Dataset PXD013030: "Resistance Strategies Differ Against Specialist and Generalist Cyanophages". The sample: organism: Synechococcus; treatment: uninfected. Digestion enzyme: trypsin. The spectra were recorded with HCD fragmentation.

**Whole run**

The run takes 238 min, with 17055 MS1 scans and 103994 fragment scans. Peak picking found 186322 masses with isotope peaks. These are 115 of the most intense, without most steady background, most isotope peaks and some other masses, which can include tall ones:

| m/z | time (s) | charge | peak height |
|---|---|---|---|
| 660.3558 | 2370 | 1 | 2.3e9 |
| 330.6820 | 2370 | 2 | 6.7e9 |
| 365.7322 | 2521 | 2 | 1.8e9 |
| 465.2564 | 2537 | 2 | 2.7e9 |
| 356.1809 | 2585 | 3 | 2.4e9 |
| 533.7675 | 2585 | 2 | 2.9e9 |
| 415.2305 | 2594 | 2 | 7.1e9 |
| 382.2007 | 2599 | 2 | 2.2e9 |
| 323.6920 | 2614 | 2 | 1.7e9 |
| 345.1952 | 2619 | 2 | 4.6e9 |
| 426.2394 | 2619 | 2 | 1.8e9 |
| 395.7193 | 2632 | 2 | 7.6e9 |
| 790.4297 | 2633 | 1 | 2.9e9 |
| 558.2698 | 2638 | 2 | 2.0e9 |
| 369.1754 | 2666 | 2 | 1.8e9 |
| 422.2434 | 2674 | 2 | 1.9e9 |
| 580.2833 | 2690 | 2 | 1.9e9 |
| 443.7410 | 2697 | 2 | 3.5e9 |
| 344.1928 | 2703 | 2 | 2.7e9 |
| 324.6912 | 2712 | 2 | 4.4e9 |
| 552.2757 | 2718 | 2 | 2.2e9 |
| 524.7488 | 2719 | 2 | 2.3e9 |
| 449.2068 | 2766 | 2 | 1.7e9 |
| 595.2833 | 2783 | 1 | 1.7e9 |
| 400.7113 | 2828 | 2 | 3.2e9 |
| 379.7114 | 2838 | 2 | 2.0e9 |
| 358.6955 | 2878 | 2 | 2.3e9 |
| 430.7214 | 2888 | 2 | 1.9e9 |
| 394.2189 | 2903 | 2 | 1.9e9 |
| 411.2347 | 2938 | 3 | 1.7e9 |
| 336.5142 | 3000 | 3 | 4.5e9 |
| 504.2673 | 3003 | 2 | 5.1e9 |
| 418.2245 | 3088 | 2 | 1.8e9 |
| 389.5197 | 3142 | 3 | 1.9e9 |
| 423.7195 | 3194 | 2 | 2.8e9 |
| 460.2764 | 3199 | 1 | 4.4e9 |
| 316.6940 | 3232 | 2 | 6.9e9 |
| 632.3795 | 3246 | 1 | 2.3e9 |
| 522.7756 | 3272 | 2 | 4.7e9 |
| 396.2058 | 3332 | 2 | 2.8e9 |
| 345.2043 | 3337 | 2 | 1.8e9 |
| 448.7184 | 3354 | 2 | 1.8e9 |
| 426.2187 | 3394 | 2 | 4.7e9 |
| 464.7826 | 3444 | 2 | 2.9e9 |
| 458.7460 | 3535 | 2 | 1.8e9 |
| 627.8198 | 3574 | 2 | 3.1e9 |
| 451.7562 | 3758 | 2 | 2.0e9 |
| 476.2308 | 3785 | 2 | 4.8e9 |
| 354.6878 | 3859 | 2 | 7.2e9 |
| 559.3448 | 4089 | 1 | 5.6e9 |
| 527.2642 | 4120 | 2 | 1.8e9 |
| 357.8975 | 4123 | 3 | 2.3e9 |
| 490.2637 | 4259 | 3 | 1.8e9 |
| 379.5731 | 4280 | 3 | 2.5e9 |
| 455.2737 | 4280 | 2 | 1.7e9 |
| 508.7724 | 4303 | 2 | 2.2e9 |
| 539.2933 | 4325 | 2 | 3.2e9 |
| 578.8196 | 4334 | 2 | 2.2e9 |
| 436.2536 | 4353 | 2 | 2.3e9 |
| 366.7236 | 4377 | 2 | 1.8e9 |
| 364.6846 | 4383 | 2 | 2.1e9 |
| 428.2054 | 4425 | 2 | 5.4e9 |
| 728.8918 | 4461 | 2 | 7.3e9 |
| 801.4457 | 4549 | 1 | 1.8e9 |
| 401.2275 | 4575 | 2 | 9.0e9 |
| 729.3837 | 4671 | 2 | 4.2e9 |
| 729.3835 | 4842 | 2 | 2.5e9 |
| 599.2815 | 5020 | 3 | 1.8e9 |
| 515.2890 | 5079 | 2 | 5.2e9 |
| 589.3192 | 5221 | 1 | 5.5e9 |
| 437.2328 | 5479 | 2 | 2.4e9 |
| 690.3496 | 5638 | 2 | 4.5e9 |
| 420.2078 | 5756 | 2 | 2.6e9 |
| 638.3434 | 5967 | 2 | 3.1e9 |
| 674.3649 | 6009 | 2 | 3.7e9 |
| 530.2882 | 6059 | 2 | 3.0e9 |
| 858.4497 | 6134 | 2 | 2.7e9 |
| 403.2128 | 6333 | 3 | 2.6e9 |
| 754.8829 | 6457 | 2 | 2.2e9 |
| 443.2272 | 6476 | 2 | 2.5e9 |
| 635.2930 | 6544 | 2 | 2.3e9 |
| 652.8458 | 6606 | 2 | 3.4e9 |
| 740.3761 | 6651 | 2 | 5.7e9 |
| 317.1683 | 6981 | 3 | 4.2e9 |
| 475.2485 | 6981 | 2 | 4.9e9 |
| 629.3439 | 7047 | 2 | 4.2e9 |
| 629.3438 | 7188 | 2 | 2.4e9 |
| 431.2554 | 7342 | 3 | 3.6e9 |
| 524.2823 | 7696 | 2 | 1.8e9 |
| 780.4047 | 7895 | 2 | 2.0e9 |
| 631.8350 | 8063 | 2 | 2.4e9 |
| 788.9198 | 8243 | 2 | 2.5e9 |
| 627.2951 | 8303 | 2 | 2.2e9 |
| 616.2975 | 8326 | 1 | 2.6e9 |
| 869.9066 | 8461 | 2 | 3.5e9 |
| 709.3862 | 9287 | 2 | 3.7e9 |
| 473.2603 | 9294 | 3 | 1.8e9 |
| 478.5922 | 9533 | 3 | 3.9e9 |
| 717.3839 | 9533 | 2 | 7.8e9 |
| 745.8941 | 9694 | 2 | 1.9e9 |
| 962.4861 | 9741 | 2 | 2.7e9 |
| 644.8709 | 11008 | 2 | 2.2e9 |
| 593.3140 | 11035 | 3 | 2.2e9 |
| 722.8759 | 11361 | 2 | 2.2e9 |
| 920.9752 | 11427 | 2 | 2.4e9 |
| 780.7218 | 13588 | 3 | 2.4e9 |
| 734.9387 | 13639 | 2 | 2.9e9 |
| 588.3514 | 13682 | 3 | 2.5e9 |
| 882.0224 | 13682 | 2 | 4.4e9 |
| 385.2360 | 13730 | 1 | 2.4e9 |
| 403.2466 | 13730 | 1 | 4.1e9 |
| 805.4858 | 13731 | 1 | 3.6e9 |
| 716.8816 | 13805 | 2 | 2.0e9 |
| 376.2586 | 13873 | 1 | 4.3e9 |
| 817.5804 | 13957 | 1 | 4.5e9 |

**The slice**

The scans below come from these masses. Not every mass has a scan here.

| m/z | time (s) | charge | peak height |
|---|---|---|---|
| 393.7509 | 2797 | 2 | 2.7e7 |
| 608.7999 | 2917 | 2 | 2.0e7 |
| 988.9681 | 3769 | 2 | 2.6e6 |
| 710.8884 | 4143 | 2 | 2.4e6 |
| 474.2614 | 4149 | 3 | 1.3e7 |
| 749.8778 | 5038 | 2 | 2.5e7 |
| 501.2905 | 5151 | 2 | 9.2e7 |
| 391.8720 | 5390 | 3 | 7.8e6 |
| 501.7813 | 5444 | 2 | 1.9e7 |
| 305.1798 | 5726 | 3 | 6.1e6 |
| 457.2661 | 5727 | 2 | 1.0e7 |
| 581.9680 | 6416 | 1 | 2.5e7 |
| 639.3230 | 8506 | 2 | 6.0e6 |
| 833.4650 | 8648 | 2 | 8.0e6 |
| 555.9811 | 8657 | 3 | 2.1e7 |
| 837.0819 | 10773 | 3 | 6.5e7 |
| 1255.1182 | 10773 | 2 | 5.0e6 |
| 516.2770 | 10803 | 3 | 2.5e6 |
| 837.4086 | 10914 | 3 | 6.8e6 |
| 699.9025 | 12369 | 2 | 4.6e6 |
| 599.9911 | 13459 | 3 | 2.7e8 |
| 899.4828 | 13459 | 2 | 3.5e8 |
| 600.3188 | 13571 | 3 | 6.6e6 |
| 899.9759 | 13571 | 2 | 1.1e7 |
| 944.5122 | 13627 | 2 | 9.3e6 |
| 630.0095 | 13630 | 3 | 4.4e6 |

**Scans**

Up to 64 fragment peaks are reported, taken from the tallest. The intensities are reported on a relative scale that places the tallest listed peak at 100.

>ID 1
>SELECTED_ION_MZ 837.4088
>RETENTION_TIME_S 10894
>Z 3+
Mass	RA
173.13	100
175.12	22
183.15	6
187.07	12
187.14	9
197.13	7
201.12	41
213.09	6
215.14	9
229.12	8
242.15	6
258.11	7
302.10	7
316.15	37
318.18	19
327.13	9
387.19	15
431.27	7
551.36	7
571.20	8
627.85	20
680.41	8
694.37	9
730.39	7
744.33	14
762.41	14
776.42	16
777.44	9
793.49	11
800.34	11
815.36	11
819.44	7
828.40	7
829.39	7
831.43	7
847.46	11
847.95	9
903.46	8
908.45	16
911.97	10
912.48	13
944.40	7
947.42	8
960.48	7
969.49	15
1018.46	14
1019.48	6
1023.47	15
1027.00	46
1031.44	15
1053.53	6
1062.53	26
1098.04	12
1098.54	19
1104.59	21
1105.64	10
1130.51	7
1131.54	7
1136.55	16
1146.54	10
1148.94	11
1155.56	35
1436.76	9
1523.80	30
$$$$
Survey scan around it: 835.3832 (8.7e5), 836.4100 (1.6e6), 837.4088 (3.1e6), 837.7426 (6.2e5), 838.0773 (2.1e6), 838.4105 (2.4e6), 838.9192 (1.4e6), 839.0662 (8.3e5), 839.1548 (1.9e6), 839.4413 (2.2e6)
Annotation: y4 (551.36); y5 (680.41); y6 (793.49); y12 (1436.76); y13 (1523.80); y13 2+ (762.41); y15 2+ (847.46); y16 2+ (911.97); y17 2+ (969.49); y18 2+ (1027.00); y19 2+ (1062.53); y20 2+ (1098.04); y21 2+ (1155.56); b2 (201.12); b3 (316.15); b4 (387.19); y16-NH3 2+ (903.46); y17-H2O 2+ (960.48); y19-H2O 2+ (1053.53); y21-H2O 2+ (1146.54); a2 (173.13); internal DA (187.07); internal ID (229.12); internal DAA (258.11); internal AN[Deamidated]D (302.10); y16 2+ iso1 (912.48); y20 2+ iso1 (1098.54)
Candidates:
1) SIDAAN[Deamidated]DEGISSEDQALLELYKK (98%)

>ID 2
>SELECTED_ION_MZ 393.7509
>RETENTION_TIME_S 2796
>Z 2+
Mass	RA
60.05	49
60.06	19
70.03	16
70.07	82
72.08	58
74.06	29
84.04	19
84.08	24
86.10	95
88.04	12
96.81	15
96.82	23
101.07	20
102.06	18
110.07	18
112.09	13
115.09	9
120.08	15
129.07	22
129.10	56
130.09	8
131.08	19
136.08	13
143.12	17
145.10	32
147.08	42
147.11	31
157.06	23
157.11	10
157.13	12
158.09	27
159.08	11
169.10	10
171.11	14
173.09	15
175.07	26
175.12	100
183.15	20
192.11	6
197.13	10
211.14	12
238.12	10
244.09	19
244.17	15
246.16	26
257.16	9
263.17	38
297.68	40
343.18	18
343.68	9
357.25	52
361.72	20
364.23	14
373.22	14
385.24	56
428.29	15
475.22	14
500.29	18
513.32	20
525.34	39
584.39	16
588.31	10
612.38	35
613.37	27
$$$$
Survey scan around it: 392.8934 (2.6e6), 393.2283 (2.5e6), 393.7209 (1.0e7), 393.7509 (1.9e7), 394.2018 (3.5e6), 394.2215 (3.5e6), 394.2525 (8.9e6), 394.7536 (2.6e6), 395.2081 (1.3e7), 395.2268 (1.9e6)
Annotation: none made
Candidates: no peptide assigned

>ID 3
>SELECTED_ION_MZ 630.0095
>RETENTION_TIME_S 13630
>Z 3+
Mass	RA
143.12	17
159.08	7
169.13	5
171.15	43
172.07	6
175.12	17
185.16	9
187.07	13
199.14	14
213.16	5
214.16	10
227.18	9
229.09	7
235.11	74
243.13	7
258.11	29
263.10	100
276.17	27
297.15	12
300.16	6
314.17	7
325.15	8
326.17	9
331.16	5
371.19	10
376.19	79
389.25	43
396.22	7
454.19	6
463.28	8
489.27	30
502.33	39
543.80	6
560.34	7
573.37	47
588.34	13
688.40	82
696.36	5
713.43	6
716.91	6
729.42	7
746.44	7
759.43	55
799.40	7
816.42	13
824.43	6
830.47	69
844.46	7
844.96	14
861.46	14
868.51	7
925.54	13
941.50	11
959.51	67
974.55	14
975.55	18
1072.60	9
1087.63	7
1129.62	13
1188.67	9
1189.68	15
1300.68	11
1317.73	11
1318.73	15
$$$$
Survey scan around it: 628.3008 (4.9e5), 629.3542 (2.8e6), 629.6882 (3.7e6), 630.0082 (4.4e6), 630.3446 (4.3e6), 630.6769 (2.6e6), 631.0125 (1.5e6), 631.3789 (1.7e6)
Annotation: y1 (175.12); y2 (276.17); y3 (389.25); y4 (502.33); y5 (573.37); y6 (688.40); y7 (759.43); y8 (830.47); y9 (959.51); y10 (1072.60); y11 (1129.62); y13 (1300.68); b2 (263.10); b3 (376.19); b4 (489.27); b5 (588.34); b8 (816.42); y9-H2O (941.50); b8-NH3 (799.40); a2 (235.11); a5 (560.34); internal AD-CO (159.08); internal GN (172.07); internal LV-CO (185.16); internal AD (187.07); internal LV (213.16); internal LL (227.18); internal GNG (229.09); internal LE (243.13); internal AAD (258.11); internal GLE (300.16); internal LEA (314.17); internal GLEA (371.19)
Candidates:
1) DFLLVGNGLEAADALITR (99%)

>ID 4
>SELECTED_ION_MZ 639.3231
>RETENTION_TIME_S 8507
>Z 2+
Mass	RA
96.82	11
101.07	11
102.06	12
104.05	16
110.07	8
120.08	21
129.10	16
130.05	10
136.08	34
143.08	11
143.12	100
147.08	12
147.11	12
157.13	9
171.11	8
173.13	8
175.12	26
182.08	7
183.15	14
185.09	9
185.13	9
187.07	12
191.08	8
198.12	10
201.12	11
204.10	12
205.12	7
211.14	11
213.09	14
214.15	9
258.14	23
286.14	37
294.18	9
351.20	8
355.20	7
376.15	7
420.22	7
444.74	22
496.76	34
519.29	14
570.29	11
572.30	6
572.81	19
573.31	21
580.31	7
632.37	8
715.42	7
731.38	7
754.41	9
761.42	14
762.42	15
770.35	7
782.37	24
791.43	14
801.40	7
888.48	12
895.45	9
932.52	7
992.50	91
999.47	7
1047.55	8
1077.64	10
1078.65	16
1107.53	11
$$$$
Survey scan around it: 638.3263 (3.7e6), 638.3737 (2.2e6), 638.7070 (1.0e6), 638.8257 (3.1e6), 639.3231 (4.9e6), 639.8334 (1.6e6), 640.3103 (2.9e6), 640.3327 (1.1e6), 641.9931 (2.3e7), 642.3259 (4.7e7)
Annotation: y1 (175.12); y4 (580.31); y6 (782.37); y7 (895.45); y8 (992.50); y8 2+ (496.76); y9 (1107.53); b1 (171.11); b2 (286.14); a1 (143.12); a2 (258.14); a3 (355.20); internal LS-CO (173.13); internal PL-CO (183.15); internal DP-CO (185.09); internal LS (201.12); internal PL (211.14); internal DP (213.09); immonium E (102.06); immonium Y (136.08)
Candidates:
1) [Carbamidomethyl]-IDPLSDELYR (85%)

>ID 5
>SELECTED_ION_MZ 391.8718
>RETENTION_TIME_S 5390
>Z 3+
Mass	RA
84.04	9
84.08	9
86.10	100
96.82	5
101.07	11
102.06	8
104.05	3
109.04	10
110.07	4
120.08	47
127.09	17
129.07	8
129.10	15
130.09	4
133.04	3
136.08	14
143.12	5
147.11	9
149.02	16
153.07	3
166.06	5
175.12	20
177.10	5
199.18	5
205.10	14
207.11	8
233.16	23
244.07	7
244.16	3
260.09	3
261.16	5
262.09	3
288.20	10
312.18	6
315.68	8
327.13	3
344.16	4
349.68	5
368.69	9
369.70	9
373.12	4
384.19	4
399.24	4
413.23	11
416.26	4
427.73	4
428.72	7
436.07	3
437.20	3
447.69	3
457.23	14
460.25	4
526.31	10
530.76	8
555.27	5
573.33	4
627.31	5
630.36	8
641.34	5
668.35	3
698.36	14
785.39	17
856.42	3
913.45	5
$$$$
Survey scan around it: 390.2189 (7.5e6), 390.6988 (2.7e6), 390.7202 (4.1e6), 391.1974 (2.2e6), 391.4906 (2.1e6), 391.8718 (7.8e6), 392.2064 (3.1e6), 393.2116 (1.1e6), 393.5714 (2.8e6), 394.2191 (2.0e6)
Annotation: y1 (175.12); y2 (312.18); y3 (413.23); y4 (526.31); y5 (641.34); y6 (698.36); y6 2+ (349.68); y7 (785.39); y8 (856.42); y8 2+ (428.72); y9 (913.45); y9 2+ (457.23); y10 2+ (530.76); b2 (261.16); y7-H2O 2+ (384.19); a2 (233.16); internal GA-CO (101.07); internal GA (129.07); internal FG-CO (177.10); internal FG (205.10); internal SGD (260.09); immonium L/I (86.10); immonium H (110.07); immonium F (120.08)
Candidates:
1) IFGASGDLTHR (99%)

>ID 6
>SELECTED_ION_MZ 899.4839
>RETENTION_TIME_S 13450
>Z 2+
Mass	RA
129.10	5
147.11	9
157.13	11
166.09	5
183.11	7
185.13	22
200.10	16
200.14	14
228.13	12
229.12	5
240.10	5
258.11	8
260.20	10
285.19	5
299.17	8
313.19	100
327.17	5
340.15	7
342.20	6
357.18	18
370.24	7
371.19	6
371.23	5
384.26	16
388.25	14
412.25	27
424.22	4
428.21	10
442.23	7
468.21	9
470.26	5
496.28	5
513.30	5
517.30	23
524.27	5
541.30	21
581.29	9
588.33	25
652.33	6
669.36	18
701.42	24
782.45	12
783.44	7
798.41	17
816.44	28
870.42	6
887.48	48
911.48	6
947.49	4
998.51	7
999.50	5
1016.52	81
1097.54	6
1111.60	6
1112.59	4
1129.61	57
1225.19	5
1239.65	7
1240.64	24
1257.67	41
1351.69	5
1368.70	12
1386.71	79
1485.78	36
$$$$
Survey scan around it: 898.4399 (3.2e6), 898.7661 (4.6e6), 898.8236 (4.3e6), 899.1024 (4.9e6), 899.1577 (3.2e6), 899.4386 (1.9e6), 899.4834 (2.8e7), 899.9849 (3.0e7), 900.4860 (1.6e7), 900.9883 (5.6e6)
Annotation: y1 (147.11); y2 (260.20); y3 (388.25); y4 (517.30); y5 (588.33); y6 (701.42); y7 (816.44); y8 (887.48); y9 (1016.52); y10 (1129.61); y11 (1257.67); y12 (1386.71); y13 (1485.78); b2 (185.13); b3 (313.19); b4 (412.25); b5 (541.30); b6 (669.36); b7 (782.45); b8 (911.48); b10 (1097.54); y1-H2O (129.10); y3-H2O (370.24); y3-NH3 (371.23); y9-H2O (998.51); y9-NH3 (999.50); y10-H2O (1111.60); y10-NH3 (1112.59); y11-H2O (1239.65); y11-NH3 (1240.64); y12-H2O (1368.70); y14-H2O 2+ (798.41); b5-NH3 (524.27); b6-NH3 (652.33); a2 (157.13); a3 (285.19); a4 (384.26); a5 (513.30); internal AQ (200.10); internal QV-CO (200.14); internal QV (228.13); internal VE (229.12); internal EQ-H2O (240.10); internal EQ (258.11); internal AQV (299.17); internal QVE (357.18); internal EQL (371.19); internal AQVE (428.21); internal QLEA (442.23); internal VEQL (470.26)
Candidates:
1) LAQVEQLEADLAEQLK (99%)

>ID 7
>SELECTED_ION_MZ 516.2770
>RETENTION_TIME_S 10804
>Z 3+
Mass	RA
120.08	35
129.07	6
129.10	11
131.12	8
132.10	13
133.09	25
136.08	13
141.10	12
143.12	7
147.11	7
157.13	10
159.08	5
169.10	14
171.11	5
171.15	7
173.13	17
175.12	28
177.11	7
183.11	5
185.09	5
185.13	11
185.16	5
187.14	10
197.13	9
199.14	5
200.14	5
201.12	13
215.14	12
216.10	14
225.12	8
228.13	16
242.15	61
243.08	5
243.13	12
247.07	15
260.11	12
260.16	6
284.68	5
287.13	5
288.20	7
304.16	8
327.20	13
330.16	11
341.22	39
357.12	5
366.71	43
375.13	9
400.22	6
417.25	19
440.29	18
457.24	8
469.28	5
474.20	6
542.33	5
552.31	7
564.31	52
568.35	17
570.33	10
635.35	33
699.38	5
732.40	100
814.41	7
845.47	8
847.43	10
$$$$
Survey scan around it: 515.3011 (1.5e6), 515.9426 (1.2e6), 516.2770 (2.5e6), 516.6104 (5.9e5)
Annotation: y1 (175.12); y2 (304.16); y3 (417.25); y4 (564.31); y5 (635.35); y6 (732.40); y6 2+ (366.71); y7 (847.43); b2 (242.15); b3 (341.22); b4 (440.29); b5 (568.35); b6 (699.38); b7 (814.41); y2-NH3 (287.13); y3-NH3 (400.22); b2-NH3 (225.12); internal PA-CO (141.10); internal PA (169.10); internal VV-CO (171.15); internal VV (199.14); internal QV-CO (200.14); internal LE-CO (215.14); internal QV (228.13); internal LE (243.13); internal MD (247.07); internal QVV (327.20); internal QMD (375.13); immonium F (120.08)
Candidates:
1) LQVVQMDPAFLER via the M+1 peak (99%)

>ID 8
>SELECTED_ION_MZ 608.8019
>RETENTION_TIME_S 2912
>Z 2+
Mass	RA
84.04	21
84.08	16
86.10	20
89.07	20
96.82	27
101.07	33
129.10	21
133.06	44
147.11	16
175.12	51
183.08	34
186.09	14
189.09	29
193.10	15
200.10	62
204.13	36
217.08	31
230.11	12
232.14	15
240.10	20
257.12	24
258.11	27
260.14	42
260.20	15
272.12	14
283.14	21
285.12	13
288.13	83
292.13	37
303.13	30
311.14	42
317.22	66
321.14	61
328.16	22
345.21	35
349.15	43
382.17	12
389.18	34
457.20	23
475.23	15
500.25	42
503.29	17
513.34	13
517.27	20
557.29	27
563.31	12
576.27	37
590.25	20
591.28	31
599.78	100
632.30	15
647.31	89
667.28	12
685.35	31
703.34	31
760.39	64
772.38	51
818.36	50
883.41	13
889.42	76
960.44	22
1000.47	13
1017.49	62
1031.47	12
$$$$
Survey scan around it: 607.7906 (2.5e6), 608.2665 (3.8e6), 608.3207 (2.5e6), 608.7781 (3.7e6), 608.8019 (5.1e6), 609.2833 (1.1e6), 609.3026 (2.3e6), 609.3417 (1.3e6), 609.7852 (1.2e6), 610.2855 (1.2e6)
Annotation: y1 (175.12); y2 (232.14); y4 (475.23); y5 (576.27); y6 (647.31); y7 (760.39); y9 (1017.49); b2 (200.10); b3 (328.16); b4 (457.20); y9-NH3 (1000.47); y9-H2O 2+ (500.25); b2-NH3 (183.08); b3-NH3 (311.14); immonium E-H2O (84.04); immonium L/I (86.10); immonium Q (101.07)
Candidates:
1) AQQEIATNEGR (99%)
Likely interfering peptide: QGAAADADAEAAR, charge 2, m/z 608.78; its peaks: b2 (186.09); b3 (257.12); y5 (517.27); y6 (632.30); y7 (703.34); y8 (818.36); y10 (960.44); y11 (1031.47)

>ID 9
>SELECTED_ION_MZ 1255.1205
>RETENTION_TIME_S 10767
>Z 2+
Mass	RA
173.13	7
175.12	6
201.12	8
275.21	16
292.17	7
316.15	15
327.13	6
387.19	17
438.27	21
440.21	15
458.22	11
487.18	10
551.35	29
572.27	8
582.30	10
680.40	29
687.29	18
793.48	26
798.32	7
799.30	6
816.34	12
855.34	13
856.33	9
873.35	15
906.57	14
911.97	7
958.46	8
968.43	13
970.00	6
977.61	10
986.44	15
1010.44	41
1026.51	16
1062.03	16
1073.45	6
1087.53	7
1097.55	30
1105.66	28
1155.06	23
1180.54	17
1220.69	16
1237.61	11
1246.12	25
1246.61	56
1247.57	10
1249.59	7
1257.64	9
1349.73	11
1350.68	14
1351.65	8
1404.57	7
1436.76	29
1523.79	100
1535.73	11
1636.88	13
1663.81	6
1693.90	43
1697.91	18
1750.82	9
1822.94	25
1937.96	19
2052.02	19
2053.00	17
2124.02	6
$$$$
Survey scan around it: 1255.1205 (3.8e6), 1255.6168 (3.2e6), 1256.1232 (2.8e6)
Relative to scan 1, the neutral mass is about 0.98 Da lighter. The peaks in common include scan 1's b3, b4, y4, y5, y6, y12, y13 and y16 2+. Moved by the same mass, divided by the ion's charge: scan 1's y18 2+ to 1026.51, y19 2+ to 1062.03, y20 2+ to 1097.55, y21 2+ to 1155.06.
Annotation: y2 (275.21); y3 (438.27); y4 (551.35); y5 (680.40); y6 (793.48); y7 (906.57); y8 (977.61); y9 (1105.66); y10 (1220.69); y11 (1349.73); y12 (1436.76); y13 (1523.79); y14 (1636.88); y15 (1693.90); y16 (1822.94); y16 2+ (911.97); y17 (1937.96); y18 (2052.02); y18 2+ (1026.51); y19 2+ (1062.03); y20 2+ (1097.55); y21 2+ (1155.06); b2 (201.12); b3 (316.15); b4 (387.19); b5 (458.22); b6 (572.27); b7 (687.29); b8 (816.34); b9 (873.35); b10 (986.44); b14 (1404.57); b5-H2O (440.21); b8-H2O (798.32); b8-NH3 (799.30); b9-H2O (855.34); b9-NH3 (856.33); b10-H2O (968.43); a2 (173.13); parent-NH3 2+ (1246.61); internal YK (292.17)
Candidates:
1) SIDAANDEGISSEDQALLELYKK (99%)

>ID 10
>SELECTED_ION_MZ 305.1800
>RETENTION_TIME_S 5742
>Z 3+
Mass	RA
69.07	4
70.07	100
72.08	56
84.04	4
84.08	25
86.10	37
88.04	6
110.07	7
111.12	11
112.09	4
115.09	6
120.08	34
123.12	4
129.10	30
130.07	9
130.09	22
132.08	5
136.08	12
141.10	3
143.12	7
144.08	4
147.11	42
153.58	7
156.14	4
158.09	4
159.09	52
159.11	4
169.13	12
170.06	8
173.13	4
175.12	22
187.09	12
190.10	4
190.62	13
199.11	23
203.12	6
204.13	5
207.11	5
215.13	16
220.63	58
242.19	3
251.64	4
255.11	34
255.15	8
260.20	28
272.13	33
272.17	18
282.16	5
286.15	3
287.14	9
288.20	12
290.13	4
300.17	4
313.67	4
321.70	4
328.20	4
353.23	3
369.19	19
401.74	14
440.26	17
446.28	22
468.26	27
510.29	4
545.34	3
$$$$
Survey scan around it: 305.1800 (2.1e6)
Annotation: y1 (147.11); y2 (260.20); y3 (446.28); y4 (545.34); y5 2+ (321.70); b2 (272.13); b3 (369.19); b4 (468.26); y1-H2O (129.10); y1-NH3 (130.09); y2-H2O (242.19); y3-NH3 2+ (215.13); b2-NH3 (255.11); a1 (88.04); a4 (440.26); internal VW (286.15); internal RPV (353.23); immonium P (70.07); immonium V (72.08); immonium K-NH3 (84.08); immonium L/I (86.10); immonium R-NH3 (112.09); immonium W (159.09)
Candidates:
1) DRPVWLK (99%)

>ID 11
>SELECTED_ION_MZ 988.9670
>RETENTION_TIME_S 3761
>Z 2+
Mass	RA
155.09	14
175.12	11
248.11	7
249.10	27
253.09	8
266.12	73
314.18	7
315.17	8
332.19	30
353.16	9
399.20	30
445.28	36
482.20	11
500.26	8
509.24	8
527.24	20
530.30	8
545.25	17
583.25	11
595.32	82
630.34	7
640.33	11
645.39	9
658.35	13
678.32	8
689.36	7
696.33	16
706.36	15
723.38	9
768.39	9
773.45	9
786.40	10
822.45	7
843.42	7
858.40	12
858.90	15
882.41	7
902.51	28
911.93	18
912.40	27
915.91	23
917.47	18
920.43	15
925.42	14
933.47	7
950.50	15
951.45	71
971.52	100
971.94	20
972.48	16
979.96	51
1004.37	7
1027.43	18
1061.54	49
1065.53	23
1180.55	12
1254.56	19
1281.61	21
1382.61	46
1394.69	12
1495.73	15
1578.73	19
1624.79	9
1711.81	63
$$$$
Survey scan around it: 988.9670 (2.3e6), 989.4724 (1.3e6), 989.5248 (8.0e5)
Annotation: y3 (399.20); y5 (595.32); y6 (723.38); y7 (822.45); y8 (950.50); y9 (1065.53); y10 (1180.55); y11 (1281.61); y12 (1394.69); y13 (1495.73); y14 (1624.79); y15 (1711.81); y16 2+ (920.43); b2 (266.12); b3 (353.16); b4 (482.20); b5 (583.25); b6 (696.33); b8 (912.40); b9 (1027.43); b11 (1254.56); b12 (1382.61); b14 (1578.73); b15 2+ (858.40); b16 2+ (915.91); y6-NH3 (706.36); y8-NH3 (933.47); y16-NH3 2+ (911.93); b2-H2O (248.11); b2-NH3 (249.10); b6-H2O (678.32); parent-H2O 2+ (979.96); internal HD (253.09); b15 2+ iso1 (858.90)
Candidates:
1) HQSETLTDDQVQPVHDK (99%)

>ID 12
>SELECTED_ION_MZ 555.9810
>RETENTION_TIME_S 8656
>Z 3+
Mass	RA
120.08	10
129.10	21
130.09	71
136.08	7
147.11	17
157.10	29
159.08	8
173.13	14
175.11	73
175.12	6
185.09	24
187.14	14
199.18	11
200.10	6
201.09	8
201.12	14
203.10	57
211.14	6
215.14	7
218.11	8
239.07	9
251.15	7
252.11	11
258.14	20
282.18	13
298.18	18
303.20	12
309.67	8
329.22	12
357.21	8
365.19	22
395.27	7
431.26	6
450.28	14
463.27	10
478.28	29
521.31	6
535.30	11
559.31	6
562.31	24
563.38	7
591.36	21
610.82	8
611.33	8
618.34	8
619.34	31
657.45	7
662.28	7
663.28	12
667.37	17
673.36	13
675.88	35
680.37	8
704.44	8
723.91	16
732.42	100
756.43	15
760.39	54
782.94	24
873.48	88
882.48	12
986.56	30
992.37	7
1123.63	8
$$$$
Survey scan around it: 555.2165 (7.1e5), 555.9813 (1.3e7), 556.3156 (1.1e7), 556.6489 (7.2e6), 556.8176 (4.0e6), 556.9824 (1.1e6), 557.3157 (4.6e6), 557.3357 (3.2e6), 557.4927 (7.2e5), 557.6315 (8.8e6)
Annotation: y1 (147.11); y3 (303.20); y4 (431.26); y6 (673.36); y7 (760.39); y8 (873.48); y9 (986.56); y10 (1123.63); y10 2+ (562.31); y11 2+ (619.34); y12 2+ (675.88); y13 2+ (732.42); y14 2+ (782.94); b2 (203.10); b6 (680.37); b11 2+ (618.34); y1-H2O (129.10); y1-NH3 (130.09); y11-NH3 2+ (610.82); y13-NH3 2+ (723.91); b2-H2O (185.09); b3-H2O (298.18); a2 (175.11); internal GV (157.10); internal LS-CO (173.13); internal TL-CO (187.14); internal LS (201.12); internal TL (215.14); internal HI (251.15); internal NH (252.11); internal LNH (365.19); internal LLNH (478.28); y11-NH3 2+ iso1 (611.33)
Candidates:
1) TTLLNHILSNQQGVK (99%)

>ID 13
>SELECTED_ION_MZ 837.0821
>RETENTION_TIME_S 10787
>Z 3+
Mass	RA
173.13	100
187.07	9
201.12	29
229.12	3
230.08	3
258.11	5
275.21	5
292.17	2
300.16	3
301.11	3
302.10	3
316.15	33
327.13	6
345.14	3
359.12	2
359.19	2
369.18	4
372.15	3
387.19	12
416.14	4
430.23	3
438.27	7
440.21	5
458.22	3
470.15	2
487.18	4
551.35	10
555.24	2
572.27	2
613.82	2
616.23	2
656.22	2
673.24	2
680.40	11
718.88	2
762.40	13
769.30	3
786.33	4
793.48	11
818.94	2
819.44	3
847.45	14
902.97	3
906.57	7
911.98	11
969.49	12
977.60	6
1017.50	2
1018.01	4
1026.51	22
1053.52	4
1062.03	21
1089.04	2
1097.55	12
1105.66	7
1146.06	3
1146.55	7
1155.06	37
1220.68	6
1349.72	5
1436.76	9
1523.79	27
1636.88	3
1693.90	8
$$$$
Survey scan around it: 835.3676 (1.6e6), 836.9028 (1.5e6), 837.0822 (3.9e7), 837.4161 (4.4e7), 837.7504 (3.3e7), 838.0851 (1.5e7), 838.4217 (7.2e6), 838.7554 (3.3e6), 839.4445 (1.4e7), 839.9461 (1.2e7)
Same neutral mass as scan 9, at another charge and at about the same time. Shared peaks include that scan's y13, y14, y15, y16 2+, y18 2+, y19 2+, y20 2+ and y21 2+.
Annotation: y2 (275.21); y3 (438.27); y4 (551.35); y5 (680.40); y6 (793.48); y7 (906.57); y8 (977.60); y9 (1105.66); y10 (1220.68); y11 (1349.72); y12 (1436.76); y12 2+ (718.88); y13 (1523.79); y13 2+ (762.40); y14 (1636.88); y14 2+ (818.94); y15 (1693.90); y15 2+ (847.45); y16 2+ (911.98); y17 2+ (969.49); y18 2+ (1026.51); y19 2+ (1062.03); y20 2+ (1097.55); y21 2+ (1155.06); b2 (201.12); b3 (316.15); b4 (387.19); b5 (458.22); b6 (572.27); y16-H2O 2+ (902.97); y18-H2O 2+ (1017.50); y19-NH3 2+ (1053.52); y21-H2O 2+ (1146.06); y21-NH3 2+ (1146.55); b4-H2O (369.18); b5-H2O (440.21); b6-NH3 (555.24); a2 (173.13); a4 (359.19); a5 (430.23); internal DA (187.07); internal ID (229.12); internal ND (230.08); internal DAA (258.11); internal YK (292.17); internal IDA (300.16); internal AND (301.11); internal DEG (302.10); internal NDE (359.12); internal DAAN (372.15); internal NDEG (416.14); y14 2+ iso1 (819.44); y18-H2O 2+ iso1 (1018.01)
Candidates:
1) SIDAANDEGISSEDQALLELYKK (99%)

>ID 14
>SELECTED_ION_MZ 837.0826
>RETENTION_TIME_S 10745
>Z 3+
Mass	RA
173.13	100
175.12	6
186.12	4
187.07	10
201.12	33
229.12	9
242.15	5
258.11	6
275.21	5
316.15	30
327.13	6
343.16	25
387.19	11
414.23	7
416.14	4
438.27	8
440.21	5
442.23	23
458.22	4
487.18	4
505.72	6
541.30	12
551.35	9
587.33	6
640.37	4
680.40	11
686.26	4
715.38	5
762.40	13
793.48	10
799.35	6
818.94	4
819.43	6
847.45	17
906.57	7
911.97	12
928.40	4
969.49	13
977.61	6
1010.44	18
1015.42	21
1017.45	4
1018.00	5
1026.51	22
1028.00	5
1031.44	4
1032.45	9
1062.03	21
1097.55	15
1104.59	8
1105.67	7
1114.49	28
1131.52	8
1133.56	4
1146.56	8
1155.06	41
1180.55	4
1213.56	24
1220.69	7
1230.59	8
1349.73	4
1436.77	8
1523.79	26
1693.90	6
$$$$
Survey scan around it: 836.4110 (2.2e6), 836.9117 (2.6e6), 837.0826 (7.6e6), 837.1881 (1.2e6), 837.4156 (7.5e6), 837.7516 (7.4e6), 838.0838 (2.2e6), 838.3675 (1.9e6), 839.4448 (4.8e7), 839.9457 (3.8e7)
The same neutral mass as scan 9, at another charge and at about the same time. Shared peaks include scan 9's y12, y13, y15, y16 2+, y18 2+, y19 2+, y20 2+ and y21 2+.
Annotation: y2 (275.21); y3 (438.27); y4 (551.35); y5 (680.40); y6 (793.48); y7 (906.57); y8 (977.61); y9 (1105.67); y10 (1220.69); y11 (1349.73); y12 (1436.77); y13 (1523.79); y13 2+ (762.40); y14 2+ (818.94); y15 (1693.90); y15 2+ (847.45); y16 2+ (911.97); y17 2+ (969.49); y18 2+ (1026.51); y19 2+ (1062.03); y20 2+ (1097.55); y21 2+ (1155.06); b2 (201.12); b3 (316.15); b4 (387.19); b5 (458.22); y18-NH3 2+ (1018.00); y21-NH3 2+ (1146.56); b5-H2O (440.21); a2 (173.13); internal DA (187.07); internal ID (229.12); internal DAA (258.11); internal NDEG (416.14)
Candidates:
1) SIDAANDEGISSEDQALLELYKK (99%)

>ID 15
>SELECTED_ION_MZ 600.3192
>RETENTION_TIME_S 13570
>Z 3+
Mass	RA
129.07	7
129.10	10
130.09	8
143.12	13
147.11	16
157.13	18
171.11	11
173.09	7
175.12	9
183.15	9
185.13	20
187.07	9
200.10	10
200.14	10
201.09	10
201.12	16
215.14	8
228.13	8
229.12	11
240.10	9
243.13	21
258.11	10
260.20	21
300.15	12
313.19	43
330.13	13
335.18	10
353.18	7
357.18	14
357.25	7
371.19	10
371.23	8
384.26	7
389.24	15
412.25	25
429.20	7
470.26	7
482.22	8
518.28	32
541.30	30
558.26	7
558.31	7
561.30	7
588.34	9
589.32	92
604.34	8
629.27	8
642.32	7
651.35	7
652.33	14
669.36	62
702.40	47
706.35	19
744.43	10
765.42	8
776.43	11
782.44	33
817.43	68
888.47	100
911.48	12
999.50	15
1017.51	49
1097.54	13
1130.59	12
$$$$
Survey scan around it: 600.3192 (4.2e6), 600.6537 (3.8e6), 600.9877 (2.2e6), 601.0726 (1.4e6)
Compared with scan 6, the neutral mass is about 0.98 Da heavier. Shared peaks include scan 6's b4, b5, b6, b7, b8, b10, y1 and y2. Moved by the same mass: scan 6's y3 to 389.24, y4 to 518.28, y5 to 589.32, y6 to 702.40, y7 to 817.43.
Annotation: y1 (147.11); y2 (260.20); y3 (389.24); y4 (518.28); y5 (589.32); y6 (702.40); y7 (817.43); y8 (888.47); y9 (1017.51); y10 (1130.59); b2 (185.13); b3 (313.19); b4 (412.25); b5 (541.30); b6 (669.36); b7 (782.44); b8 (911.48); b10 (1097.54); y1-H2O (129.10); y1-NH3 (130.09); y3-H2O (371.23); y9-H2O (999.50); b6-H2O (651.35); b6-NH3 (652.33); b7-NH3 (765.42); a2 (157.13); a4 (384.26); internal EA-CO (173.09); internal AD (187.07); internal AQ (200.10); internal QV-CO (200.14); internal EA (201.09); internal VE-CO (201.12); internal LE-CO (215.14); internal QV (228.13); internal VE (229.12); internal EQ-H2O (240.10); internal LE (243.13); internal EQ (258.11); internal ADL (300.15); internal AEQ[Deamidated] (330.13); internal QVE (357.18); internal LEAD (429.20); internal VEQL (470.26)
Candidates:
1) LAQVEQLEADLAEQ[Deamidated]LK (99%)

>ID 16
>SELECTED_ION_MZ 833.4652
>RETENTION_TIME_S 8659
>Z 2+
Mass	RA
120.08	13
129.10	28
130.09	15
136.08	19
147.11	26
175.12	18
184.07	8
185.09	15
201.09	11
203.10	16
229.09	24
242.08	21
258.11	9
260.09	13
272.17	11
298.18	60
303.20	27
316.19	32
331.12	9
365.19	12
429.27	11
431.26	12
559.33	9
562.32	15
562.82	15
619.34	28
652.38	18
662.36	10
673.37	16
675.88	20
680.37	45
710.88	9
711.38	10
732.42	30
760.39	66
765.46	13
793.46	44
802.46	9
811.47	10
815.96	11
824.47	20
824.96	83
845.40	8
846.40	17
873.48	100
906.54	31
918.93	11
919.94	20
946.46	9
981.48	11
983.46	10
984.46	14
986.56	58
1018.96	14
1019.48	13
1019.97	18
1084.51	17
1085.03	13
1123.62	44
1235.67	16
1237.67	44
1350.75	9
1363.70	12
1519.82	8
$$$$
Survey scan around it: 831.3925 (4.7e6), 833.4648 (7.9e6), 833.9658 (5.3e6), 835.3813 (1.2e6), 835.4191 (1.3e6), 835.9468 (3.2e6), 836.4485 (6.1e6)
Same neutral mass as scan 12, at another charge and at about the same time. The peaks in common include that scan's y7, y8, y9, y10, y10 2+, y11 2+, y12 2+ and y13 2+.
Annotation: y1 (147.11); y3 (303.20); y4 (431.26); y5 (559.33); y6 (673.37); y7 (760.39); y8 (873.48); y9 (986.56); y10 (1123.62); y10 2+ (562.32); y11 (1237.67); y11 2+ (619.34); y12 (1350.75); y12 2+ (675.88); y13 2+ (732.42); b2 (203.10); b3 (316.19); b4 (429.27); b6 (680.37); b7 (793.46); b8 (906.54); b11 (1235.67); b13 2+ (710.88); b14 (1519.82); y1-H2O (129.10); y1-NH3 (130.09); b2-H2O (185.09); b3-H2O (298.18); b6-H2O (662.36); a6 (652.38); a7 (765.46); parent-NH3 2+ (824.96); internal LNH (365.19); y10 2+ iso1 (562.82); b13 2+ iso1 (711.38)
Candidates:
1) TTLLNHILSNQQGVK (99%)

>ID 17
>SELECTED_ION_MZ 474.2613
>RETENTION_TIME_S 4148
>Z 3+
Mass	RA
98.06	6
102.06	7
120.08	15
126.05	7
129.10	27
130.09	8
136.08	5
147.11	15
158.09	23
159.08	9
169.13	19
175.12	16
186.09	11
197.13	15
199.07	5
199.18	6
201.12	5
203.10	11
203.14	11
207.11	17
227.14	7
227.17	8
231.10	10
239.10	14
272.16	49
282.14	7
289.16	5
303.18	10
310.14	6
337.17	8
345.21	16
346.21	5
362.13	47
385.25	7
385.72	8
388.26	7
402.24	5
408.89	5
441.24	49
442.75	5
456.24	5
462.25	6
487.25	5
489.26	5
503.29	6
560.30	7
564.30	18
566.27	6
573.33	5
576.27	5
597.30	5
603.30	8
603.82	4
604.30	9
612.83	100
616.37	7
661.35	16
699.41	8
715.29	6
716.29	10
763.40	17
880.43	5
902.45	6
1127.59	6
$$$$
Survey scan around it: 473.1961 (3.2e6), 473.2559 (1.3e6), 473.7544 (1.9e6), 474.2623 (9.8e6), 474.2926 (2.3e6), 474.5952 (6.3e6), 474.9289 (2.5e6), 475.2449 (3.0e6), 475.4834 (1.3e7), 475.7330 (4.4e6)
Annotation: y1 (147.11); y3 (345.21); y5 (603.30); y8 (902.45); y10 (1127.59); y10 2+ (564.30); y11 2+ (612.83); y11 3+ (408.89); y12 2+ (661.35); y12 3+ (441.24); b2 (197.13); y1-H2O (129.10); y1-NH3 (130.09); y4-H2O (456.24); y11-H2O 2+ (603.82); a2 (169.13); immonium E (102.06)
Candidates:
1) VPPPKDALEEPTK (99%)

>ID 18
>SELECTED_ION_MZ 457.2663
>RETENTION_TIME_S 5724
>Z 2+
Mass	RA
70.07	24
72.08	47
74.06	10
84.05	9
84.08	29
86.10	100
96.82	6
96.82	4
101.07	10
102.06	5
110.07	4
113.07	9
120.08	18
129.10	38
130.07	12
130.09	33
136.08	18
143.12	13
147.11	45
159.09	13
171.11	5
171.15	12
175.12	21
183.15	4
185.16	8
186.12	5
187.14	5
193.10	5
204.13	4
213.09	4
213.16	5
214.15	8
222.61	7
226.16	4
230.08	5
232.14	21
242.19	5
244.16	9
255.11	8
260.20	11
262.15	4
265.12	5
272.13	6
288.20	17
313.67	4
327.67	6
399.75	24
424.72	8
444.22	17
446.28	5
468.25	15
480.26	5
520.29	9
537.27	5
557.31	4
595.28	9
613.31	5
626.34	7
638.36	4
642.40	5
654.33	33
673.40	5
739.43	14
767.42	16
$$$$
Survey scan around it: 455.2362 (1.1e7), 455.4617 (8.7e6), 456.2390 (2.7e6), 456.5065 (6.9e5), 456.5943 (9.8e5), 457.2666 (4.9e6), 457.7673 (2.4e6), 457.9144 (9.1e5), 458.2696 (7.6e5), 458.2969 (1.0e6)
The same neutral mass as scan 10, in a different charge state and at about the same time. Shared peaks include scan 10's b2, b4, y1, y2 and y3.
Annotation: y1 (147.11); y2 (260.20); y3 (446.28); y5 (642.40); y6 2+ (399.75); b2 (272.13); b4 (468.25); b5 (654.33); b5 2+ (327.67); b6 (767.42); y1-H2O (129.10); y1-NH3 (130.09); y2-H2O (242.19); b2-NH3 (255.11); a5 (626.34); a6 (739.43); immonium P (70.07); immonium V (72.08); immonium K-NH3 (84.08); immonium L/I (86.10); immonium W (159.09)
Candidates:
1) DRPVWLK (99%)

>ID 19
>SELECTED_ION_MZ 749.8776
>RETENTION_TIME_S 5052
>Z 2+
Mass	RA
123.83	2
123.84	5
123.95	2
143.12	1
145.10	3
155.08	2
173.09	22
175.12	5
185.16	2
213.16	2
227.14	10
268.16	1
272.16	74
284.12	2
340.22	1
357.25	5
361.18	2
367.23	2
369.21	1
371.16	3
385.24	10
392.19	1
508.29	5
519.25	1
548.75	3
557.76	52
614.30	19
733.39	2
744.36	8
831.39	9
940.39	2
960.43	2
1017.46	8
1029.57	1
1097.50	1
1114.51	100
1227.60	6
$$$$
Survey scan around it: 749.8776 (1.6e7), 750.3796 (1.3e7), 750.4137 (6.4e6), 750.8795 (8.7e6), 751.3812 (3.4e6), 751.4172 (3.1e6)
Annotation: y1 (175.12); y3 (361.18); y5 (519.25); y7 (744.36); y8 (831.39); y9 (960.43); y10 (1017.46); y11 (1114.51); y11 2+ (557.76); y12 (1227.60); y12 2+ (614.30); b2 (173.09); b3 (272.16); b4 (385.24); y11-H2O 2+ (548.75); b2-H2O (155.08); b4-H2O (367.23); a2 (145.10); a4 (357.25); internal VL-CO (185.16); internal VL (213.16); internal LPG (268.16); internal PGE (284.12); internal PGES (371.16)
Candidates:
1) TAVLPGESPQSAADR (99%)

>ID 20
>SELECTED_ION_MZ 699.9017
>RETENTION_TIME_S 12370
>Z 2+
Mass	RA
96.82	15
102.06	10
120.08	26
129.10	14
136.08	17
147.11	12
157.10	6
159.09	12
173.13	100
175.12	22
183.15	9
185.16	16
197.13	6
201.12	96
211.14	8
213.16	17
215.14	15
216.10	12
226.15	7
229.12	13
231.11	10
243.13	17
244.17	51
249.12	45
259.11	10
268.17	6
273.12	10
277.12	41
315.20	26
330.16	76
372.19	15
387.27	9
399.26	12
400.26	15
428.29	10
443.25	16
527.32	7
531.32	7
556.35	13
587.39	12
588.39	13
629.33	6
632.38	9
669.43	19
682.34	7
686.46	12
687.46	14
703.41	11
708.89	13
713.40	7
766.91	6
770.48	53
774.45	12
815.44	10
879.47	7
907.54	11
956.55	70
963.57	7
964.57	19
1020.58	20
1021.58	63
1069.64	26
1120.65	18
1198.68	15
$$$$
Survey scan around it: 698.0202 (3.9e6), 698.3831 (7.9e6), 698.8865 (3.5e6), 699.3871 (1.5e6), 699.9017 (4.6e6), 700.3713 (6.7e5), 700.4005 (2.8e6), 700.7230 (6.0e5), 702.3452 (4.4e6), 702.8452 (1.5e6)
Annotation: y1 (147.11); y2 (244.17); y3 (315.20); y4 (428.29); y5 (556.35); y6 (669.43); y7 (770.48); y8 (956.55); y9 (1069.64); y10 (1198.68); b2 (201.12); b3 (330.16); b4 (443.25); b5 (629.33); y1-H2O (129.10); y2-H2O (226.15); a2 (173.13); internal TL-H2O (197.13); internal TL (215.14); internal LE (243.13); immonium E (102.06); immonium W (159.09)
Candidates:
1) SLELWTLQLAPK (99%)
Likely interfering peptide: EFVGGGYVTVLVR, charge 2, m/z 698.38; its peaks: y1 (175.12); b2 (277.12); y3 (387.27); y5 (587.39); y6 (686.46); y9 (963.57); y10 (1020.58)

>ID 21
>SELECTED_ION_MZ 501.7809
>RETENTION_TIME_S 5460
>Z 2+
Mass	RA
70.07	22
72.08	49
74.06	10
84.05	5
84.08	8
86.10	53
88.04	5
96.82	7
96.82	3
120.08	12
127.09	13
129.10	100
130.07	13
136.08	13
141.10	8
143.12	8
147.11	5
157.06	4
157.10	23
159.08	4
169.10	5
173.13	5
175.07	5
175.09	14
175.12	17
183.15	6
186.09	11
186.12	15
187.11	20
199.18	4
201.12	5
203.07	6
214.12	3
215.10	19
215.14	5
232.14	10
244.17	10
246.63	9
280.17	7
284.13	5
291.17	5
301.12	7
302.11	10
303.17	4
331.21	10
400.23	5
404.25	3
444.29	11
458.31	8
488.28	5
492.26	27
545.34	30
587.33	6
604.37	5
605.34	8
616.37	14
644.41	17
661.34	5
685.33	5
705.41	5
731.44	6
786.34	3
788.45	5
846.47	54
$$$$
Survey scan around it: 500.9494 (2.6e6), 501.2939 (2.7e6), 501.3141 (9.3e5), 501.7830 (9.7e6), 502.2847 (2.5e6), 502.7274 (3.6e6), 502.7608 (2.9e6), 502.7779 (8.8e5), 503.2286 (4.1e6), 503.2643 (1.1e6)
Annotation: y1 (175.12); y2 (232.14); y3 (331.21); y4 (444.29); y5 (545.34); y6 (644.41); y7 (731.44); y8 (846.47); b2 (157.10); a2 (129.10); internal SV-H2O (169.10); internal VT-CO (173.13); internal N[Deamidated]S-CO (175.07); internal SV (187.11); internal VT (201.12); internal N[Deamidated]S (203.07); internal VN[Deamidated] (215.10); internal TL (215.14); immonium V (72.08); immonium T (74.06); immonium L/I (86.10)
Candidates:
1) GVN[Deamidated]SVTLVGR (99%)

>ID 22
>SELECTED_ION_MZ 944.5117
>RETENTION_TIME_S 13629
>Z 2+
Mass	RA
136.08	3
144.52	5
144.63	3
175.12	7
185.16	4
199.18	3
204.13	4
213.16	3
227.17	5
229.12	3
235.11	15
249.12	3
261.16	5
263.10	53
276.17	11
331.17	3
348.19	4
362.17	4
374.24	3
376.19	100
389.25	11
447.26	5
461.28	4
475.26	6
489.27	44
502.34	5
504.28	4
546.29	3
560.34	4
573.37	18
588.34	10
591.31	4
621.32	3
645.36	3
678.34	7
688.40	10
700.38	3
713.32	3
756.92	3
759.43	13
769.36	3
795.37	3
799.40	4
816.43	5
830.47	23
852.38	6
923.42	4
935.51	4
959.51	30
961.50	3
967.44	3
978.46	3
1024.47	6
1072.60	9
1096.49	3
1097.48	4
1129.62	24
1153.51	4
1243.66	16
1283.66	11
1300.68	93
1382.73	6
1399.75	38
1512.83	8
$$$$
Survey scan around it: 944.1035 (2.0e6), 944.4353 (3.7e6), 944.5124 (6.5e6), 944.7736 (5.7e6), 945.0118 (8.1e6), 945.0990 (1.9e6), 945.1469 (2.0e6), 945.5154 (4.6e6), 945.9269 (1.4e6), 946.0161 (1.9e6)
Same neutral mass as scan 3, at another charge and at about the same time. Recurring here: scan 3's y5, y6, y7, y8, y9, y10, y11 and y13.
Annotation: y1 (175.12); y2 (276.17); y3 (389.25); y4 (502.34); y5 (573.37); y6 (688.40); y7 (759.43); y8 (830.47); y9 (959.51); y10 (1072.60); y11 (1129.62); y12 (1243.66); y13 (1300.68); y14 (1399.75); y14 2+ (700.38); y15 (1512.83); y15 2+ (756.92); b2 (263.10); b3 (376.19); b4 (489.27); b5 (588.34); b6 (645.36); b8 (816.43); y13-NH3 (1283.66); y14-NH3 (1382.73); b8-NH3 (799.40); a2 (235.11); a3 (348.19); a4 (461.28); a5 (560.34); parent-H2O 2+ (935.51); internal LV-CO (185.16); internal LL-CO (199.18); internal LV (213.16); internal LL (227.17); internal FL (261.16); internal FLL (374.24)
Candidates:
1) DFLLVGNGLEAADALITR (99%)

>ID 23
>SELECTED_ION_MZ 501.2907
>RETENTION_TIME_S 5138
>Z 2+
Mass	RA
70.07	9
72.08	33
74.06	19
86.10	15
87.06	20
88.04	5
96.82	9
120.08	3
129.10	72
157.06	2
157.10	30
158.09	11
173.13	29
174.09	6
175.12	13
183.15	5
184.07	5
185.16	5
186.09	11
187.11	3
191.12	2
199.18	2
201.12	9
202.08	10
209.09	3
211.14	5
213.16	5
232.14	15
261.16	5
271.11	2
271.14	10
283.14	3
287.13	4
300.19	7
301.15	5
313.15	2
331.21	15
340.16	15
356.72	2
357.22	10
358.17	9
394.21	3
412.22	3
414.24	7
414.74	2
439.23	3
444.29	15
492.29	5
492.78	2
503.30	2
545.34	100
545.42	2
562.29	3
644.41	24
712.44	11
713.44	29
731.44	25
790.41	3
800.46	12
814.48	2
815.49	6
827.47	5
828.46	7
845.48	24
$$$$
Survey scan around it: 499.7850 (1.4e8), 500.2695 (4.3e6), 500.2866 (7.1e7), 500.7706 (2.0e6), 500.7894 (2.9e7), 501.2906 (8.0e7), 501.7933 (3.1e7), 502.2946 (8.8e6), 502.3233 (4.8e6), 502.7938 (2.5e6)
Relative to scan 21, this peptide measures about 0.98 Da lighter. Shared peaks include that scan's b2, y1, y2, y3, y4, y5, y6 and y7. Shifted by that mass: scan 21's y8 to 845.48.
Annotation: y1 (175.12); y2 (232.14); y3 (331.21); y4 (444.29); y5 (545.34); y6 (644.41); y7 (731.44); y8 (845.48); b2 (157.10); b3 (271.14); b4 (358.17); y1-NH3 (158.09); y7-H2O (713.44); y7-H2O 2+ (357.22); y8-NH3 (828.46); y8-H2O 2+ (414.24); b4-H2O (340.16); b5-H2O (439.23); a2 (129.10); parent-H2O 2+ (492.29); parent-NH3 2+ (492.78); internal VT-CO (173.13); internal NS-CO (174.09); internal NS-H2O (184.07); internal LV-CO (185.16); internal SV (187.11); internal VT (201.12); internal NS (202.08); internal LV (213.16); internal VNS-H2O (283.14); internal VNS (301.15); immonium V (72.08); immonium T (74.06); immonium L/I (86.10); immonium N (87.06)
Candidates:
1) GVNSVTLVGR (99%)

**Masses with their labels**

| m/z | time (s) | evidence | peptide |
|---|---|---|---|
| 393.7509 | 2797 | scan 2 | unknown |
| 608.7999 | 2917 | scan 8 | AQQEIATNEGR |
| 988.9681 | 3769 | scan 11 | HQSETLTDDQVQPVHDK |
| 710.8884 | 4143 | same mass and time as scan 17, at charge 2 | VPPPKDALEEPTK |
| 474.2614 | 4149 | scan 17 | VPPPKDALEEPTK |
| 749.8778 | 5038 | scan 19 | TAVLPGESPQSAADR |
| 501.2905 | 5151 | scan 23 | GVNSVTLVGR |
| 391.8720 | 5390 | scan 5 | IFGASGDLTHR |
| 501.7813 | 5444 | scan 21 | GVN[Deamidated]SVTLVGR |
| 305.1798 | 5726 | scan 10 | DRPVWLK |
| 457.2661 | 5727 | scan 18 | DRPVWLK |
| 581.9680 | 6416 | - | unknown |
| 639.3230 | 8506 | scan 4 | [Carbamidomethyl]-IDPLSDELYR |
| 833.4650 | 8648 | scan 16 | TTLLNHILSNQQGVK |
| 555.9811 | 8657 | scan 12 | TTLLNHILSNQQGVK |
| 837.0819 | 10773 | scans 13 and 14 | SIDAANDEGISSEDQALLELYKK |
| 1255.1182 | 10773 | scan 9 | SIDAANDEGISSEDQALLELYKK |
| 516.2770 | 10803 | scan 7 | LQVVQMDPAFLER via the M+1 peak |
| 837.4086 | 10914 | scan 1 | SIDAAN[Deamidated]DEGISSEDQALLELYKK |
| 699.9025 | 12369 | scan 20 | SLELWTLQLAPK |
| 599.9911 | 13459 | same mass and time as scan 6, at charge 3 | LAQVEQLEADLAEQLK |
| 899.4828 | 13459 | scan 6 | LAQVEQLEADLAEQLK |
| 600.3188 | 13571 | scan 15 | LAQVEQLEADLAEQ[Deamidated]LK |
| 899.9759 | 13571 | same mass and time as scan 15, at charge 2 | LAQVEQLEADLAEQ[Deamidated]LK |
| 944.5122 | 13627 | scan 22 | DFLLVGNGLEAADALITR |
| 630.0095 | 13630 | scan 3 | DFLLVGNGLEAADALITR |